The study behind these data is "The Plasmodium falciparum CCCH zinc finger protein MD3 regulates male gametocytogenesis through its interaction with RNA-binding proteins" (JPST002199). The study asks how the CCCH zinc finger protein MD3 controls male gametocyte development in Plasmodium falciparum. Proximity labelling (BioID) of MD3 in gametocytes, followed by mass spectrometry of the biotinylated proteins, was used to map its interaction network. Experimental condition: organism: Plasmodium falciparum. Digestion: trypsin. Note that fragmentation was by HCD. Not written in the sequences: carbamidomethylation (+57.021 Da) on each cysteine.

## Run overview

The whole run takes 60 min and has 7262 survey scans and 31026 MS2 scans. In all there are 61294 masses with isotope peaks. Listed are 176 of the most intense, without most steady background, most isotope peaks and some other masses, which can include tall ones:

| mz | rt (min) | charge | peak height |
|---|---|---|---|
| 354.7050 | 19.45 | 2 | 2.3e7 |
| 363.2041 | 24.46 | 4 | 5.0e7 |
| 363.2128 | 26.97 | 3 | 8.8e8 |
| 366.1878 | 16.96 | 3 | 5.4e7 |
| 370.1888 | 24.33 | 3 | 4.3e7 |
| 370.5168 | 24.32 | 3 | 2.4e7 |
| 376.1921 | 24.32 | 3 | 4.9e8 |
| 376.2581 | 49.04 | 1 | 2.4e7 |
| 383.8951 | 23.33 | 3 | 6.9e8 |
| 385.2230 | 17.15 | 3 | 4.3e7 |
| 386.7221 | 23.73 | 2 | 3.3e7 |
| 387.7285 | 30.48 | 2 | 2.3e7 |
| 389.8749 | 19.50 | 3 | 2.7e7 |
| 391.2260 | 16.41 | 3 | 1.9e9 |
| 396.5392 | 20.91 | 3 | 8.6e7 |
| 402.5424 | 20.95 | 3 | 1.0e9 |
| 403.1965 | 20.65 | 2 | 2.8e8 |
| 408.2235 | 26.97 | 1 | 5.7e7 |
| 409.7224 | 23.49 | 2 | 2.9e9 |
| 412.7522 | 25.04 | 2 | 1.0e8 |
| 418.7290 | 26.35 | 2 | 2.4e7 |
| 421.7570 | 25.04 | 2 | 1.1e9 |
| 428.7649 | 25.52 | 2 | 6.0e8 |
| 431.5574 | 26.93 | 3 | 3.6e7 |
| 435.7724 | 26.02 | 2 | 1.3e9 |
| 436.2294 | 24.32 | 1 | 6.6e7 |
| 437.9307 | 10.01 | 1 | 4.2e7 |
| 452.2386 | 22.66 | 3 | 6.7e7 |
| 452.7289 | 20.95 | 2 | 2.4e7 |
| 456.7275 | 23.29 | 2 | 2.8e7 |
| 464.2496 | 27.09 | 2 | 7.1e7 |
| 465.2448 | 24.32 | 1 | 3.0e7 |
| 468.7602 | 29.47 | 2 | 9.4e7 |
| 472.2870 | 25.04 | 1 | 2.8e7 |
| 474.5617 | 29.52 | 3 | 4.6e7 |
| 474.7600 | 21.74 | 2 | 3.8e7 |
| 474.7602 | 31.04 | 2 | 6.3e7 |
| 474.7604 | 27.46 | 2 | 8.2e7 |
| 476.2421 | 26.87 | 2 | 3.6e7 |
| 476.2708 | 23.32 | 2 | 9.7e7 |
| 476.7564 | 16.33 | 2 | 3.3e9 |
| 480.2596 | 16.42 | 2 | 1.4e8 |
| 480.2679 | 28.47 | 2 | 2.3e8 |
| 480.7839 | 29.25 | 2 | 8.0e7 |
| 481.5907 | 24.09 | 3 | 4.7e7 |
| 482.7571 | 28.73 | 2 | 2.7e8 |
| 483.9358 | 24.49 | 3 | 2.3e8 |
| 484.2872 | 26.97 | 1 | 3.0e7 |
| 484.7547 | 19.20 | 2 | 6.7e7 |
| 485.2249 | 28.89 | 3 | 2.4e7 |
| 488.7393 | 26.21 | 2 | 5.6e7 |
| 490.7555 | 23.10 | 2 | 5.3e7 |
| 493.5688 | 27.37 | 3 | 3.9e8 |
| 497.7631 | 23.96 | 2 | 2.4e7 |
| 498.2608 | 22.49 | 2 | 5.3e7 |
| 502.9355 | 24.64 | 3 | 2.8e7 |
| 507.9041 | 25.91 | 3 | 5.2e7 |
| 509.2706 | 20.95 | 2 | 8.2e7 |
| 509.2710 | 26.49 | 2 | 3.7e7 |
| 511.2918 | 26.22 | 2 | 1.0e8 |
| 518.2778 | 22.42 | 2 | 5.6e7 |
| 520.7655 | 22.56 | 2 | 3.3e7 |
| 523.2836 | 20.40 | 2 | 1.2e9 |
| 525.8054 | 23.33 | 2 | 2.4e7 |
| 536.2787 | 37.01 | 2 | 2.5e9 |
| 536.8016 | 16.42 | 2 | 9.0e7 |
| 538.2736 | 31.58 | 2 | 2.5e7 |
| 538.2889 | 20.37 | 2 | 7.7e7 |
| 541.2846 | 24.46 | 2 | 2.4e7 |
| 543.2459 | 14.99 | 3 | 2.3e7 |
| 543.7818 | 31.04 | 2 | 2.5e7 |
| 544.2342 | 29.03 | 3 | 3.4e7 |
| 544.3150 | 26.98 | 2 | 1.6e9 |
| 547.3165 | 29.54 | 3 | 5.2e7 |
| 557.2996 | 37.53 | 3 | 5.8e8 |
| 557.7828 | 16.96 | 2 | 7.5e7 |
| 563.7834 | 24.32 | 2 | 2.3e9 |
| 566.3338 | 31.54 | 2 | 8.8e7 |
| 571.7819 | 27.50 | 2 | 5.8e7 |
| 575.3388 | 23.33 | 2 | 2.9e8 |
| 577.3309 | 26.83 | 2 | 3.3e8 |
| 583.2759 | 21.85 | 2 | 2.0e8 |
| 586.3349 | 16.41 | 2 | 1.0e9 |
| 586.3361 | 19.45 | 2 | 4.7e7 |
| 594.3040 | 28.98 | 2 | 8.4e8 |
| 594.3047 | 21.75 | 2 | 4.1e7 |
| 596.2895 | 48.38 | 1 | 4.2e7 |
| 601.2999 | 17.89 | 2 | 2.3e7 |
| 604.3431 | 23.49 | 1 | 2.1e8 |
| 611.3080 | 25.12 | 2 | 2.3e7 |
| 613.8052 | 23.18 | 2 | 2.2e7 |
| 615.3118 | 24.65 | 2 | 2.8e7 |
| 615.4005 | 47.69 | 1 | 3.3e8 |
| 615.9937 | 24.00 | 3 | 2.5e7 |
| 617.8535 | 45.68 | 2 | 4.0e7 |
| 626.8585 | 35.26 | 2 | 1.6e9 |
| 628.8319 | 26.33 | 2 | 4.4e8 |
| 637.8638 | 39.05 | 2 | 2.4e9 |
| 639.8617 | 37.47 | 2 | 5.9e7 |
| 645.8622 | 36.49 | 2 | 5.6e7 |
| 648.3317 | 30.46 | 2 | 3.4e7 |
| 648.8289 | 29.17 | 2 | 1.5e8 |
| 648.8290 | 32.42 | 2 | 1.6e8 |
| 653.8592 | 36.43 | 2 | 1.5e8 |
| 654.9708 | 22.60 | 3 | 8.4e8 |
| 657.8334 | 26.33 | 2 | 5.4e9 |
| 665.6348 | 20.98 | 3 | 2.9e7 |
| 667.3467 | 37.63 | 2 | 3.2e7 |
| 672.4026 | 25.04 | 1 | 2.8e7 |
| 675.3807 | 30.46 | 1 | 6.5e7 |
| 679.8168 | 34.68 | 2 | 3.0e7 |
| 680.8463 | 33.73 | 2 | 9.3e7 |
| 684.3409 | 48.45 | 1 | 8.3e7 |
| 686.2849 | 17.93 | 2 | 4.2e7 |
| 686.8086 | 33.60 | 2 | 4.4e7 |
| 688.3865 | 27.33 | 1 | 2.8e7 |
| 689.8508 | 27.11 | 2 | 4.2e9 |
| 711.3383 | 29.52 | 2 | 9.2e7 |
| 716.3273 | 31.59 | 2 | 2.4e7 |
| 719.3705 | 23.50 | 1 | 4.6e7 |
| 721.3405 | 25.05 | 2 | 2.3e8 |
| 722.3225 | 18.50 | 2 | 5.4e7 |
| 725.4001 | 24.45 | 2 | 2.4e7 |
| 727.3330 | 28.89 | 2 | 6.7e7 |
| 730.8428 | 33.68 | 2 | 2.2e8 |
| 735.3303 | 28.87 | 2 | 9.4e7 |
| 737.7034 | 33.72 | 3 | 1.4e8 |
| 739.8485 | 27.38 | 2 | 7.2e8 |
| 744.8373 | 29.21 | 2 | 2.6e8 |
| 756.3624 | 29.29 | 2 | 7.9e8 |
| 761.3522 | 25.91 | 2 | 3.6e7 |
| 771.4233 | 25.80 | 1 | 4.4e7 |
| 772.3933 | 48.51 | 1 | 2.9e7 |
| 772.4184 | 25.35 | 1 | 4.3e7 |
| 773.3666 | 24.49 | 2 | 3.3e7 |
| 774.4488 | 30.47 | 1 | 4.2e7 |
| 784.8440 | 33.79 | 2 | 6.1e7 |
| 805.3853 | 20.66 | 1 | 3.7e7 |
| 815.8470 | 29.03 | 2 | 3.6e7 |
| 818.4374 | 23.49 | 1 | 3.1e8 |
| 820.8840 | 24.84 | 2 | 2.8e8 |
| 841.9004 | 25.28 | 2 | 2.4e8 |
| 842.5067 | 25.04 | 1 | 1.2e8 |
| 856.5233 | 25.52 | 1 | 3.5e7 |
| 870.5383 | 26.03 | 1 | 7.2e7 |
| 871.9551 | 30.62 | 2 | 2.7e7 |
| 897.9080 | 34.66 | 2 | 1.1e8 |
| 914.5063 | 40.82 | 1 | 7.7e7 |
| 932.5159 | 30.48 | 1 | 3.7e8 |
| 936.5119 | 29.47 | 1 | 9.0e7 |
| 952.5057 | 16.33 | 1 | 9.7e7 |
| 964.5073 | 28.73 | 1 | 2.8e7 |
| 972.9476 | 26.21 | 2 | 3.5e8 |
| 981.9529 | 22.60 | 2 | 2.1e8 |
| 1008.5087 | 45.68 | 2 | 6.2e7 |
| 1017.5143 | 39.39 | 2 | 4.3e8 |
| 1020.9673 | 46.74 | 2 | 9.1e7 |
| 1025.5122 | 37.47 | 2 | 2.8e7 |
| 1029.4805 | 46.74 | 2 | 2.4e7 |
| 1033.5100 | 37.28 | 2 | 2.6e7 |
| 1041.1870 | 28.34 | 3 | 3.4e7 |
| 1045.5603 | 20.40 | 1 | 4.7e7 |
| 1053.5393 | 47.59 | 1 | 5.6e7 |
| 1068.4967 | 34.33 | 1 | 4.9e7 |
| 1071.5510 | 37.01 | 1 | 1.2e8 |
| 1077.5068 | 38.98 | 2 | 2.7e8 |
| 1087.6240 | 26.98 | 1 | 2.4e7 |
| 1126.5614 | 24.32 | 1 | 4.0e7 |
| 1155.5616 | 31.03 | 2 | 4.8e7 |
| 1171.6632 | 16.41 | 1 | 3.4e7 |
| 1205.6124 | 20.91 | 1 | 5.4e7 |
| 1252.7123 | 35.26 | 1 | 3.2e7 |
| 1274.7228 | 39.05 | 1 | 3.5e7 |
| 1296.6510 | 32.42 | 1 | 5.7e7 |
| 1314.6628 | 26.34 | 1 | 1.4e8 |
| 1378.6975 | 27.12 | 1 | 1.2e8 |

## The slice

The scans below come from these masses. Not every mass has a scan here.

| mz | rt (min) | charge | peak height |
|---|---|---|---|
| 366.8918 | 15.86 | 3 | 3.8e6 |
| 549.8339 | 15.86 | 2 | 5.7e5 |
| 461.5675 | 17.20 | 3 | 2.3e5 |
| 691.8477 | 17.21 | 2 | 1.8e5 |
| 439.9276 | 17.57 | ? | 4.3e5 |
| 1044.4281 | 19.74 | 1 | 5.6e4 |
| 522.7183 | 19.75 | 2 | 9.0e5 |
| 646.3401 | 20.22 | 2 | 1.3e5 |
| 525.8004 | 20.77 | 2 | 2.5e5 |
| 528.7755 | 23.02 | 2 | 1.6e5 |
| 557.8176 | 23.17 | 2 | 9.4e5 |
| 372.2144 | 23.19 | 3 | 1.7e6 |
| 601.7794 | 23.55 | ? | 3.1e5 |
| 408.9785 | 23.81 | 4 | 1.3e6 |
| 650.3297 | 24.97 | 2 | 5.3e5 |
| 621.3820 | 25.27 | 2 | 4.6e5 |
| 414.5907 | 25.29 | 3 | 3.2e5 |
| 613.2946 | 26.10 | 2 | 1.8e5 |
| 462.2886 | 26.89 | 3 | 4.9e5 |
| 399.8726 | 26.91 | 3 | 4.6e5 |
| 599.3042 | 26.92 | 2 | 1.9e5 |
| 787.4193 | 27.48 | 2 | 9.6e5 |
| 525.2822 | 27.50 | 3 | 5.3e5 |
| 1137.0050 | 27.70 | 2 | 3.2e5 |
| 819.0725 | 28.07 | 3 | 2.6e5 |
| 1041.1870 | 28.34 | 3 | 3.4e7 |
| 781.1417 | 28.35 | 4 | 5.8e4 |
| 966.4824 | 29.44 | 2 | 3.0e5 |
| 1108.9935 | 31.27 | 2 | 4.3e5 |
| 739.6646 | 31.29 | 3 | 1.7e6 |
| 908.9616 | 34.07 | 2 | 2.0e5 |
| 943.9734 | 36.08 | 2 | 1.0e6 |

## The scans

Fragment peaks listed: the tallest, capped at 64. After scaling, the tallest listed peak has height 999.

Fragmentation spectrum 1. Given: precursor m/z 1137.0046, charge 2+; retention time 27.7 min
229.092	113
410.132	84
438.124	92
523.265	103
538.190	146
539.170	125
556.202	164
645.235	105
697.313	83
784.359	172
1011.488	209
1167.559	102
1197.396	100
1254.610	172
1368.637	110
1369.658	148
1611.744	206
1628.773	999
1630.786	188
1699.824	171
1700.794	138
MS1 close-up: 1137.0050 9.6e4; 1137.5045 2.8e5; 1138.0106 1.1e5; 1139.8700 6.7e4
Putative peptide: EDNNTAPYNSGVNLSSSSNFR (probable, 90%)
Peak assignments: {"y4": 523.265, "y6": 697.313, "y7": 784.359, "y9": 1011.488, "y11": 1167.559, "y12": 1254.610, "y13": 1368.637, "y15": 1628.773, "y16": 1699.824, "b6": 645.235, "y15-NH3": 1611.744, "b5-H2O": 556.202, "int(NN)": 229.092}

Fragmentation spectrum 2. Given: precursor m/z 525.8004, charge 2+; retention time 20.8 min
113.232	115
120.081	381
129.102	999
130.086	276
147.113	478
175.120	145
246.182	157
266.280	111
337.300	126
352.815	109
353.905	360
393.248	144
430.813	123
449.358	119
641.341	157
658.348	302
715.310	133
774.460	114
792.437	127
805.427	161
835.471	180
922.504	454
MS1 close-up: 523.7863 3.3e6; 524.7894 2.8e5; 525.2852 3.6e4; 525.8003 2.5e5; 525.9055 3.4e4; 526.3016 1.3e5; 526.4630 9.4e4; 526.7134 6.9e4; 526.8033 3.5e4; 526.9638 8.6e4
Putative peptide: KSGTGNIFVK (confident, 99%)
Peak assignments: {"y1": 147.113, "y2": 246.182, "y3": 393.248, "y8": 835.471, "y9": 922.504, "b7": 658.348, "b8": 805.427, "y1-H2O": 129.102, "y1-NH3": 130.086, "imm. F": 120.081}

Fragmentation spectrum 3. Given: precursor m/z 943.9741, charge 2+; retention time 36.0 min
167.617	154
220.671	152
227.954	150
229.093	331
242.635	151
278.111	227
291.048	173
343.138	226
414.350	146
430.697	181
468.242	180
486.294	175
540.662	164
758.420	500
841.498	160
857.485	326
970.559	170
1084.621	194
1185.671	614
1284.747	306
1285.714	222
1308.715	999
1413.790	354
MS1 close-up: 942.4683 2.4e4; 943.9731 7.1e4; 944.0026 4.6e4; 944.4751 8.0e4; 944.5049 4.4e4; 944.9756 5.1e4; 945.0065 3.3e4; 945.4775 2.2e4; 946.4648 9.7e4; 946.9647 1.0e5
Putative peptide: NNNMEVTNLVVENIQR (confident, 99%)
Peak assignments: {"y6": 758.420, "y7": 857.485, "y8": 970.559, "y9": 1084.621, "y10": 1185.671, "y11": 1284.747, "y12": 1413.790, "b2": 229.093, "b3": 343.138}

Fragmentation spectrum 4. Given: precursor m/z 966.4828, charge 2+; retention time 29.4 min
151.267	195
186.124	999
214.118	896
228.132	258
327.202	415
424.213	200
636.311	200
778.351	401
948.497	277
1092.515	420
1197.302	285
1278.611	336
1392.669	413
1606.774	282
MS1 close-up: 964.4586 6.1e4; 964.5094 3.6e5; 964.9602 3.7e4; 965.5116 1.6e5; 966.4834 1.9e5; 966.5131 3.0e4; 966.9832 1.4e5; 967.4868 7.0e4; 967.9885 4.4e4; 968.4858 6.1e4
Putative peptide: NVINVNSVNSINSMNNAK (probable, 90%)
Peak assignments: {"y7": 778.351, "y10": 1092.515, "y12": 1278.611, "y13": 1392.669, "b2": 214.118, "b3": 327.202, "b4-NH3": 424.213, "a2": 186.124}

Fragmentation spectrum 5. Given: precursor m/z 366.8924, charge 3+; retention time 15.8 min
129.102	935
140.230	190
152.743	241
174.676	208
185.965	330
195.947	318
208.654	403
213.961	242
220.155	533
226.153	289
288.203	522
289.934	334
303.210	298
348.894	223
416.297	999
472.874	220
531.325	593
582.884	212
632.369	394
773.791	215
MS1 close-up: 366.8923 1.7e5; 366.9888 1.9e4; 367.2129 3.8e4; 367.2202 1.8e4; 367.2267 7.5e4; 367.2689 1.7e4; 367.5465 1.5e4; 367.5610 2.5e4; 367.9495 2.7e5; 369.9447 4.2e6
Putative peptide: PKQITDIRK (confident, 99%)
Peak assignments: {"y2": 303.210, "y3": 416.297, "y3++": 208.654, "y4": 531.325, "y5": 632.369, "b2": 226.153, "y1-H2O": 129.102}

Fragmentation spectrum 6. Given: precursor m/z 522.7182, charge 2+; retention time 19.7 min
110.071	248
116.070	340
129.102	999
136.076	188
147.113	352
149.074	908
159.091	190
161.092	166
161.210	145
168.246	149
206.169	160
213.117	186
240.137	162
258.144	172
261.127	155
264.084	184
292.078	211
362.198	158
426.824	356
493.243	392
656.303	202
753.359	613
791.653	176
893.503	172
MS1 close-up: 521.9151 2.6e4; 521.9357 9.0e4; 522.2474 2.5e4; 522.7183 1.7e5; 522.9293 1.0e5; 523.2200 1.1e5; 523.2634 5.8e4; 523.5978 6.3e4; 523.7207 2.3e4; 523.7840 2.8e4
Putative peptide: MCPYMNTK (confident, 99%)
Peak assignments: {"y1": 147.113, "y4": 493.243, "y5": 656.303, "y6": 753.359, "b2": 292.078, "y1-H2O": 129.102, "a2": 264.084, "imm. Y": 136.076}

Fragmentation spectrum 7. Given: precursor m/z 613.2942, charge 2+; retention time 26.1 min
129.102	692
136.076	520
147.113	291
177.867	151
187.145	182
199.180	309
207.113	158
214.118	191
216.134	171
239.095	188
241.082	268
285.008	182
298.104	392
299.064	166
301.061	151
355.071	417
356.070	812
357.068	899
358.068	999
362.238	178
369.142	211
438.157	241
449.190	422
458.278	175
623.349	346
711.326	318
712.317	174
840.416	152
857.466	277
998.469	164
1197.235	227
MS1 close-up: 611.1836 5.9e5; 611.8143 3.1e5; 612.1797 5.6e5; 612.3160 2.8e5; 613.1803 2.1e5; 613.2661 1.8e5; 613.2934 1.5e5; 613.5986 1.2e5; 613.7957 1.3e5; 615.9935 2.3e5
Putative peptide: (-17.03)-QEGASFFNSKK (confident, 99%)
Peak assignments: {"y1": 147.113, "y3": 362.238, "y5": 623.349, "y7": 857.466, "b2": 241.082, "b3": 298.104, "b4": 369.142, "y1-H2O": 129.102, "y4-H2O": 458.278, "y7-NH3": 840.416, "b5-H2O": 438.157}

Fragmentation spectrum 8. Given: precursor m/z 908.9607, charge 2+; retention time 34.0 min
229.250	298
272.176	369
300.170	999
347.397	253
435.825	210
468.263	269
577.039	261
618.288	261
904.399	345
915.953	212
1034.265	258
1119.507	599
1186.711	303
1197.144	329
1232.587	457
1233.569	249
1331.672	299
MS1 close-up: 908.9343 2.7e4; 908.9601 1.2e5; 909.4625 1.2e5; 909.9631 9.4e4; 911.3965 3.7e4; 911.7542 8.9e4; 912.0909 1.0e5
Putative peptide: LWVSVITNGTQNNNEK (probable, 90%)
Peak assignments: {"y5": 618.288, "y8": 904.399, "y10": 1119.507, "y11": 1232.587, "y12": 1331.672, "b2": 300.170, "b4-H2O": 468.263, "a2": 272.176}

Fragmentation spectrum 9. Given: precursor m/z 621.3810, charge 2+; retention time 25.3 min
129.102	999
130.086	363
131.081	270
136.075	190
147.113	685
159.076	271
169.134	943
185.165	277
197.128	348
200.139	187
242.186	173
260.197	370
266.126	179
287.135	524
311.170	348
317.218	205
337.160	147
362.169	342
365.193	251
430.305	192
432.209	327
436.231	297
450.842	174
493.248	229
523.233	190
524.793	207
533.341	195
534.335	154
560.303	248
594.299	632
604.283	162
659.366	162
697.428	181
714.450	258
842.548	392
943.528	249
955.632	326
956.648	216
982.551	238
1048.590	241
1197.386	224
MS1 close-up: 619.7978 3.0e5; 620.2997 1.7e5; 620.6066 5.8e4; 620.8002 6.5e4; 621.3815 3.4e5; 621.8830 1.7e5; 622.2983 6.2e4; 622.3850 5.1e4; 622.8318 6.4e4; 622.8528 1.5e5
Putative peptide: SAQLKQGVLGIK (confident, 99%)
Peak assignments: {"y1": 147.113, "y2": 260.197, "y3": 317.218, "y4": 430.305, "y7": 714.450, "y8": 842.548, "y9": 955.632, "b2": 159.076, "b3": 287.135, "y1-H2O": 129.102, "y1-NH3": 130.086, "y2-H2O": 242.186, "y7-NH3": 697.428, "a2": 131.081}

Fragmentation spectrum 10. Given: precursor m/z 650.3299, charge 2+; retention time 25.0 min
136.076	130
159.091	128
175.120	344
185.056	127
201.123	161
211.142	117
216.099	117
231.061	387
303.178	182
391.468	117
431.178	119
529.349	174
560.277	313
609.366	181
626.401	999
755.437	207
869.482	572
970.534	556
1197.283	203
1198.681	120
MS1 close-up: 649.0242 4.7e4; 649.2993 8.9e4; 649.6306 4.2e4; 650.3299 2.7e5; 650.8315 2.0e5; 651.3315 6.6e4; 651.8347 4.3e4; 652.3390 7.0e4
Putative peptide: DDVTNEPLIQR (confident, 99%)
Peak assignments: {"y1": 175.120, "y2": 303.178, "y4": 529.349, "y5": 626.401, "y6": 755.437, "y7": 869.482, "y8": 970.534, "b2": 231.061, "b4": 431.178, "y5-NH3": 609.366, "int(VT)": 201.123, "int(PL)": 211.142, "int(TN)": 216.099}

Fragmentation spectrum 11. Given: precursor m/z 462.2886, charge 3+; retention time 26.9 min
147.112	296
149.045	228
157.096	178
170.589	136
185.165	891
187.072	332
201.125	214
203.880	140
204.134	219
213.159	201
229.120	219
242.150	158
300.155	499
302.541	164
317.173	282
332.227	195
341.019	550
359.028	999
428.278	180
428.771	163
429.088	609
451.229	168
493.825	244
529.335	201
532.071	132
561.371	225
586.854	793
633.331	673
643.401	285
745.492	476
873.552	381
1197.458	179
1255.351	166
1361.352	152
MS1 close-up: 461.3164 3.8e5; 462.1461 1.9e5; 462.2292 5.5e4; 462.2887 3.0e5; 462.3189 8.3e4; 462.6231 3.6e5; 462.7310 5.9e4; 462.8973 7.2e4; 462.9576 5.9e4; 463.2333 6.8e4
Putative peptide: VLDALQAIKTKGK (confident, 99%)
Peak assignments: {"y1": 147.112, "y2": 204.134, "y3": 332.227, "y5": 561.371, "y7": 745.492, "y8": 873.552, "y9++": 493.825, "y10++": 529.335, "y11++": 586.854, "y12++": 643.401, "b2": 213.159, "y8-H2O++": 428.278, "y8-NH3++": 428.771, "a2": 185.165, "int(DA)": 187.072, "int(LD-CO)": 201.125, "int(LD)": 229.120, "int(LQ)": 242.150, "int(LDA)": 300.155}

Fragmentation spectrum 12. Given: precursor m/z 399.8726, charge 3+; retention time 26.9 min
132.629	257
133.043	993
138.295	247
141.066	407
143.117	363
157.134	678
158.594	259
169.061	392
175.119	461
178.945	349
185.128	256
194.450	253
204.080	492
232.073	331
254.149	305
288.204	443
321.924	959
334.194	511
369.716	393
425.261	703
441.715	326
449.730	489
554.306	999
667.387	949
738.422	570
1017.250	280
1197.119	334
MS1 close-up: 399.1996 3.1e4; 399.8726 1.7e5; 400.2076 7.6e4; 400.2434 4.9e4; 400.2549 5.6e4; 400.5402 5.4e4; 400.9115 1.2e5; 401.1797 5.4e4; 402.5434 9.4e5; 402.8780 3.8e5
Putative peptide: EGICALEHIR (confident, 99%)
Peak assignments: {"y1": 175.119, "y2": 288.204, "y3": 425.261, "y4": 554.306, "y5": 667.387, "y5++": 334.194, "y6": 738.422, "y6++": 369.716, "y7++": 449.730, "b2-H2O": 169.061, "int(AL-CO)": 157.134, "int(AL)": 185.128, "int(CA-CO)": 204.080, "int(CA)": 232.073, "imm. C(cam)": 133.043}

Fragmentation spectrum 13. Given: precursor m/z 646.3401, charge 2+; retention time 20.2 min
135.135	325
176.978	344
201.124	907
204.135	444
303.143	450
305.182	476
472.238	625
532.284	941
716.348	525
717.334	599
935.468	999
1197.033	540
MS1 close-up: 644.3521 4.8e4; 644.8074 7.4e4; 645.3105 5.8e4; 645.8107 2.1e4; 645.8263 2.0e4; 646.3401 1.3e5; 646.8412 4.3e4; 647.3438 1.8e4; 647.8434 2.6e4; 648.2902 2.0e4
Putative peptide: DIKDVTVSETGK (probable, 90%)
Peak assignments: {"y2": 204.135, "y3": 305.182, "y9": 935.468, "y10++": 532.284, "b4": 472.238, "a2": 201.124}

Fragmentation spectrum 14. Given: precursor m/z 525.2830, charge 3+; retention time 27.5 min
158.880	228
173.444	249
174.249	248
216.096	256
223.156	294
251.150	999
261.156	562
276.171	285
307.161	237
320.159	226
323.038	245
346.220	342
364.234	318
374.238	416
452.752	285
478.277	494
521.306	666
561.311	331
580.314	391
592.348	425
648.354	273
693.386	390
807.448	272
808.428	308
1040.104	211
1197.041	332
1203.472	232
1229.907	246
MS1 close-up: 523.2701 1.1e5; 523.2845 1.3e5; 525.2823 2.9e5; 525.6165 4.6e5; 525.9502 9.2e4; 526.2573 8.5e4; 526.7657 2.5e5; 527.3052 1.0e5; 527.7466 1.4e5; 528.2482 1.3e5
Putative peptide: HLLNTSTNTAFLNK (confident, 99%)
Peak assignments: {"y2": 261.156, "y3": 374.238, "y4": 521.306, "y5": 592.348, "y6": 693.386, "y7": 807.448, "b2": 251.150, "b3": 364.234, "b4": 478.277, "b3-H2O": 346.220, "b5-H2O": 561.311, "b6-H2O": 648.354, "a2": 223.156, "int(NT)": 216.096, "int(TAF)": 320.159}

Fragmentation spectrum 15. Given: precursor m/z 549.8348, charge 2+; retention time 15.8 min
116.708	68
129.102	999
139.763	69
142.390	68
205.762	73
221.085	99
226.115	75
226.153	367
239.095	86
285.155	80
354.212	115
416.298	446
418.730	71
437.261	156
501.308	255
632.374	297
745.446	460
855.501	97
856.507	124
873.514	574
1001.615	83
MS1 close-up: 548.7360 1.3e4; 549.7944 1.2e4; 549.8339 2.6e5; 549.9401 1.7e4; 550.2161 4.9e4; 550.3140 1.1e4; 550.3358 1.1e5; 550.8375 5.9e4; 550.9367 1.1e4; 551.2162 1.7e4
The same neutral mass as scan 5, at another charge and at about the same time. Recurring here: that scan's b2, y3 and y5.
Putative peptide: PKQITDIRK (confident, 99%)
Peak assignments: {"y3": 416.298, "y5": 632.374, "y6": 745.446, "y7": 873.514, "y7++": 437.261, "y8": 1001.615, "y8++": 501.308, "b2": 226.153, "b3": 354.212, "y1-H2O": 129.102, "y7-H2O": 855.501}

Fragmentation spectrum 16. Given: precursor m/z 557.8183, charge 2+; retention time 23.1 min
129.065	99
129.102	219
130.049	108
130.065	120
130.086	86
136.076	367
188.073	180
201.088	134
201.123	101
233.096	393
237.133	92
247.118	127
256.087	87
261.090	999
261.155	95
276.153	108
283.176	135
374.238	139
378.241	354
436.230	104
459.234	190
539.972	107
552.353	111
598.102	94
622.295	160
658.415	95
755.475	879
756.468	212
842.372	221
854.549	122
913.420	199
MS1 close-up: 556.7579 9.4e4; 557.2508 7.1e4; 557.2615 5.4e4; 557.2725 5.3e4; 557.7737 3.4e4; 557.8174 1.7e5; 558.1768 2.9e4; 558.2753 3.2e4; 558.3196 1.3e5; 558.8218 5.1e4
Putative peptide: MEVPGKVIGGK (confident, 99%)
Peak assignments: {"y3": 261.155, "y4": 374.238, "y8": 755.475, "y8++": 378.241, "y9": 854.549, "b2": 261.090, "y1-H2O": 129.102, "y1-NH3": 130.086, "a2": 233.096, "int(PGK)": 283.176, "int(PGKVIG)": 552.353}

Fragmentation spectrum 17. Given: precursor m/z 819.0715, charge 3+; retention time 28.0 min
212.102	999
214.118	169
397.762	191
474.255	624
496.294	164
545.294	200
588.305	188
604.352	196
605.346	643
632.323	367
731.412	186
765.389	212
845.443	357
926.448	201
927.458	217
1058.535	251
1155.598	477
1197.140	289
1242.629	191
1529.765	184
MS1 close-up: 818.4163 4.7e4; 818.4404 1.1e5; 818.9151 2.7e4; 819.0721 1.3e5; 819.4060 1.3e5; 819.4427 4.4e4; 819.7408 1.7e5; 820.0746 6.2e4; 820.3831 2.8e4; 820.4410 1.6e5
Putative peptide: NKMNNPNIPNYPNVNVSAPETK (probable, 90%)
Peak assignments: {"y4": 474.255, "y5": 545.294, "y6": 632.323, "y8": 845.443, "y10": 1058.535, "y11": 1155.598, "y14": 1529.765, "y14++": 765.389, "y17++": 927.458, "b8": 926.448, "int(NP)": 212.102, "int(NV)": 214.118}

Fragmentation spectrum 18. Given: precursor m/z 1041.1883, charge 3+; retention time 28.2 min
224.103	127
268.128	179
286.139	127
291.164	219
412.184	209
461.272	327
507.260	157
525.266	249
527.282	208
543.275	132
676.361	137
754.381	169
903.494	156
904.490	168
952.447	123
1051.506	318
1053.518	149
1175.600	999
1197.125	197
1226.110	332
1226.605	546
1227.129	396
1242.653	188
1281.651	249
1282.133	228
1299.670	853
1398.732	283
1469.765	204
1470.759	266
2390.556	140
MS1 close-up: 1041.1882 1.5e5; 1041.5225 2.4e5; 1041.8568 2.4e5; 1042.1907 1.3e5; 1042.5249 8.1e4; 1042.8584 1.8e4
Putative peptide: GSPSTLQTPGSSSGASLHAVGPNQGGLSQGLSGK (probable, 90%)
Peak assignments: {"y3": 291.164, "y5": 461.272, "y7": 676.361, "y10": 903.494, "y13": 1242.653, "y14": 1299.670, "y15": 1398.732, "y16": 1469.765, "y26++": 1175.600, "y27++": 1226.110, "b6": 543.275, "y14-H2O": 1281.651, "b3-H2O": 224.103, "b5-H2O": 412.184, "b6-H2O": 525.266, "b8-H2O": 754.381, "int(PST-H2O)": 268.128, "int(PST)": 286.139, "int(PSTLQ)": 527.282, "y10 isotope": 904.490, "y27++ isotope": 1226.605, "y16 isotope": 1470.759}

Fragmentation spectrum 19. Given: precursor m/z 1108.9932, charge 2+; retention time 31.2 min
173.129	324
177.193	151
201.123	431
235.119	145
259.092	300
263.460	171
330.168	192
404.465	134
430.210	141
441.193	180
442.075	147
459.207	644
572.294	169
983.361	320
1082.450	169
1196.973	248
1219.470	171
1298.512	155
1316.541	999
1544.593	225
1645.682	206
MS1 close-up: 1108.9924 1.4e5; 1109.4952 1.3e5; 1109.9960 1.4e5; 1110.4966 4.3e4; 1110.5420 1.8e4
Putative peptide: SIEEITDLPHVDNSDNCMK (probable, 90%)
Peak assignments: {"y8": 983.361, "y10": 1219.470, "y11": 1316.541, "y14": 1645.682, "b2": 201.123, "b3": 330.168, "b4": 459.207, "b5": 572.294, "y11-H2O": 1298.512, "b4-H2O": 441.193, "a2": 173.129, "int(PH)": 235.119, "int(EE)": 259.092}

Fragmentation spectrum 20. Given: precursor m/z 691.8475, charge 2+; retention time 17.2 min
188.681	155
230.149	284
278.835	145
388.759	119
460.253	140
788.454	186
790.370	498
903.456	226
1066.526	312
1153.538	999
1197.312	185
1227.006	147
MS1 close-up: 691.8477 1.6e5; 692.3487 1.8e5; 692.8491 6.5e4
Putative peptide: TKSYLSNESPTR (probable, 90%)
Peak assignments: {"y4": 460.253, "y7": 790.370, "y8": 903.456, "y9": 1066.526, "y10": 1153.538, "b2": 230.149}

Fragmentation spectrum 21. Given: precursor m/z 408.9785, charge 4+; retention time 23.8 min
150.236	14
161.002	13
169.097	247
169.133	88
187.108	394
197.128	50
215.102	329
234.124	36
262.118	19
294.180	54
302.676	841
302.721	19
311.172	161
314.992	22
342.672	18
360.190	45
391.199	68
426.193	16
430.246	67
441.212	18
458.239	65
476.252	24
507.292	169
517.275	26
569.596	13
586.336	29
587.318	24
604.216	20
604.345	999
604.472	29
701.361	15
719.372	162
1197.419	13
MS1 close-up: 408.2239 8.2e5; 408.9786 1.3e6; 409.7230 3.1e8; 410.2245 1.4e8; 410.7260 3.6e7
Putative peptide: none found

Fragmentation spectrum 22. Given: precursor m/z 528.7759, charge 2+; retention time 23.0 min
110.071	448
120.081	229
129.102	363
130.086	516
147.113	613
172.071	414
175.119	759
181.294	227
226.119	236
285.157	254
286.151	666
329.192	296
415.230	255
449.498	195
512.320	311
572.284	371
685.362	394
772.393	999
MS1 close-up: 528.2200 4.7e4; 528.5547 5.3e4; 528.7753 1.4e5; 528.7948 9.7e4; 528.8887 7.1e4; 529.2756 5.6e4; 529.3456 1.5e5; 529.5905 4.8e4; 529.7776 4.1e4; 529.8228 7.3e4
Putative peptide: NGLSLNEGPR (confident, 99%)
Peak assignments: {"y1": 175.119, "y3": 329.192, "y5": 572.284, "y6": 685.362, "y7": 772.393, "b2": 172.071, "b3": 285.157}

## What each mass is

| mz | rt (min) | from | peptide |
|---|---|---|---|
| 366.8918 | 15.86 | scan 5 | PKQITDIRK |
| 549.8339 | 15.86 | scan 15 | PKQITDIRK |
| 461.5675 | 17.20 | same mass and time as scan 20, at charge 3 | TKSYLSNESPTR |
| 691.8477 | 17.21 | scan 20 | TKSYLSNESPTR |
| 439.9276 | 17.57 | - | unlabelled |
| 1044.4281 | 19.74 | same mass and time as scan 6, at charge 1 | MCPYMNTK |
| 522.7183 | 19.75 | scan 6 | MCPYMNTK |
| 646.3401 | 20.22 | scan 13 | DIKDVTVSETGK |
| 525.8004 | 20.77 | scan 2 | KSGTGNIFVK |
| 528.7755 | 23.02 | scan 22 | NGLSLNEGPR |
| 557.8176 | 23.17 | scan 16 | MEVPGKVIGGK |
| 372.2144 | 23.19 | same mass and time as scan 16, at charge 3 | MEVPGKVIGGK |
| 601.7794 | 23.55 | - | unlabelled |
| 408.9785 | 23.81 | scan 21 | unlabelled |
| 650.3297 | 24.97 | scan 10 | DDVTNEPLIQR |
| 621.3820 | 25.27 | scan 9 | SAQLKQGVLGIK |
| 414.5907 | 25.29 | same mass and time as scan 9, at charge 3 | SAQLKQGVLGIK |
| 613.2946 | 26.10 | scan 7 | (-17.03)-QEGASFFNSKK |
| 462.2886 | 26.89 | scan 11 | VLDALQAIKTKGK |
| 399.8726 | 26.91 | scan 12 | EGICALEHIR |
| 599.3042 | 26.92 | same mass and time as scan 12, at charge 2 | EGICALEHIR |
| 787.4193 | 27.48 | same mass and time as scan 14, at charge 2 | HLLNTSTNTAFLNK |
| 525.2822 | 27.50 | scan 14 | HLLNTSTNTAFLNK |
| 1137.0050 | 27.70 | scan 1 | EDNNTAPYNSGVNLSSSSNFR |
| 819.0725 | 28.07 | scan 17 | NKMNNPNIPNYPNVNVSAPETK |
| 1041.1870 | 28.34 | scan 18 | GSPSTLQTPGSSSGASLHAVGPNQGGLSQGLSGK |
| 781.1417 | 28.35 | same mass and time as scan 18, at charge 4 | GSPSTLQTPGSSSGASLHAVGPNQGGLSQGLSGK |
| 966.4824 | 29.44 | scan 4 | NVINVNSVNSINSMNNAK |
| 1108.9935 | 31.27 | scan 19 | SIEEITDLPHVDNSDNCMK |
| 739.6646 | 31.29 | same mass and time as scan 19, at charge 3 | SIEEITDLPHVDNSDNCMK |
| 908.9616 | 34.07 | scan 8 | LWVSVITNGTQNNNEK |
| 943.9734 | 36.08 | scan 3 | NNNMEVTNLVVENIQR |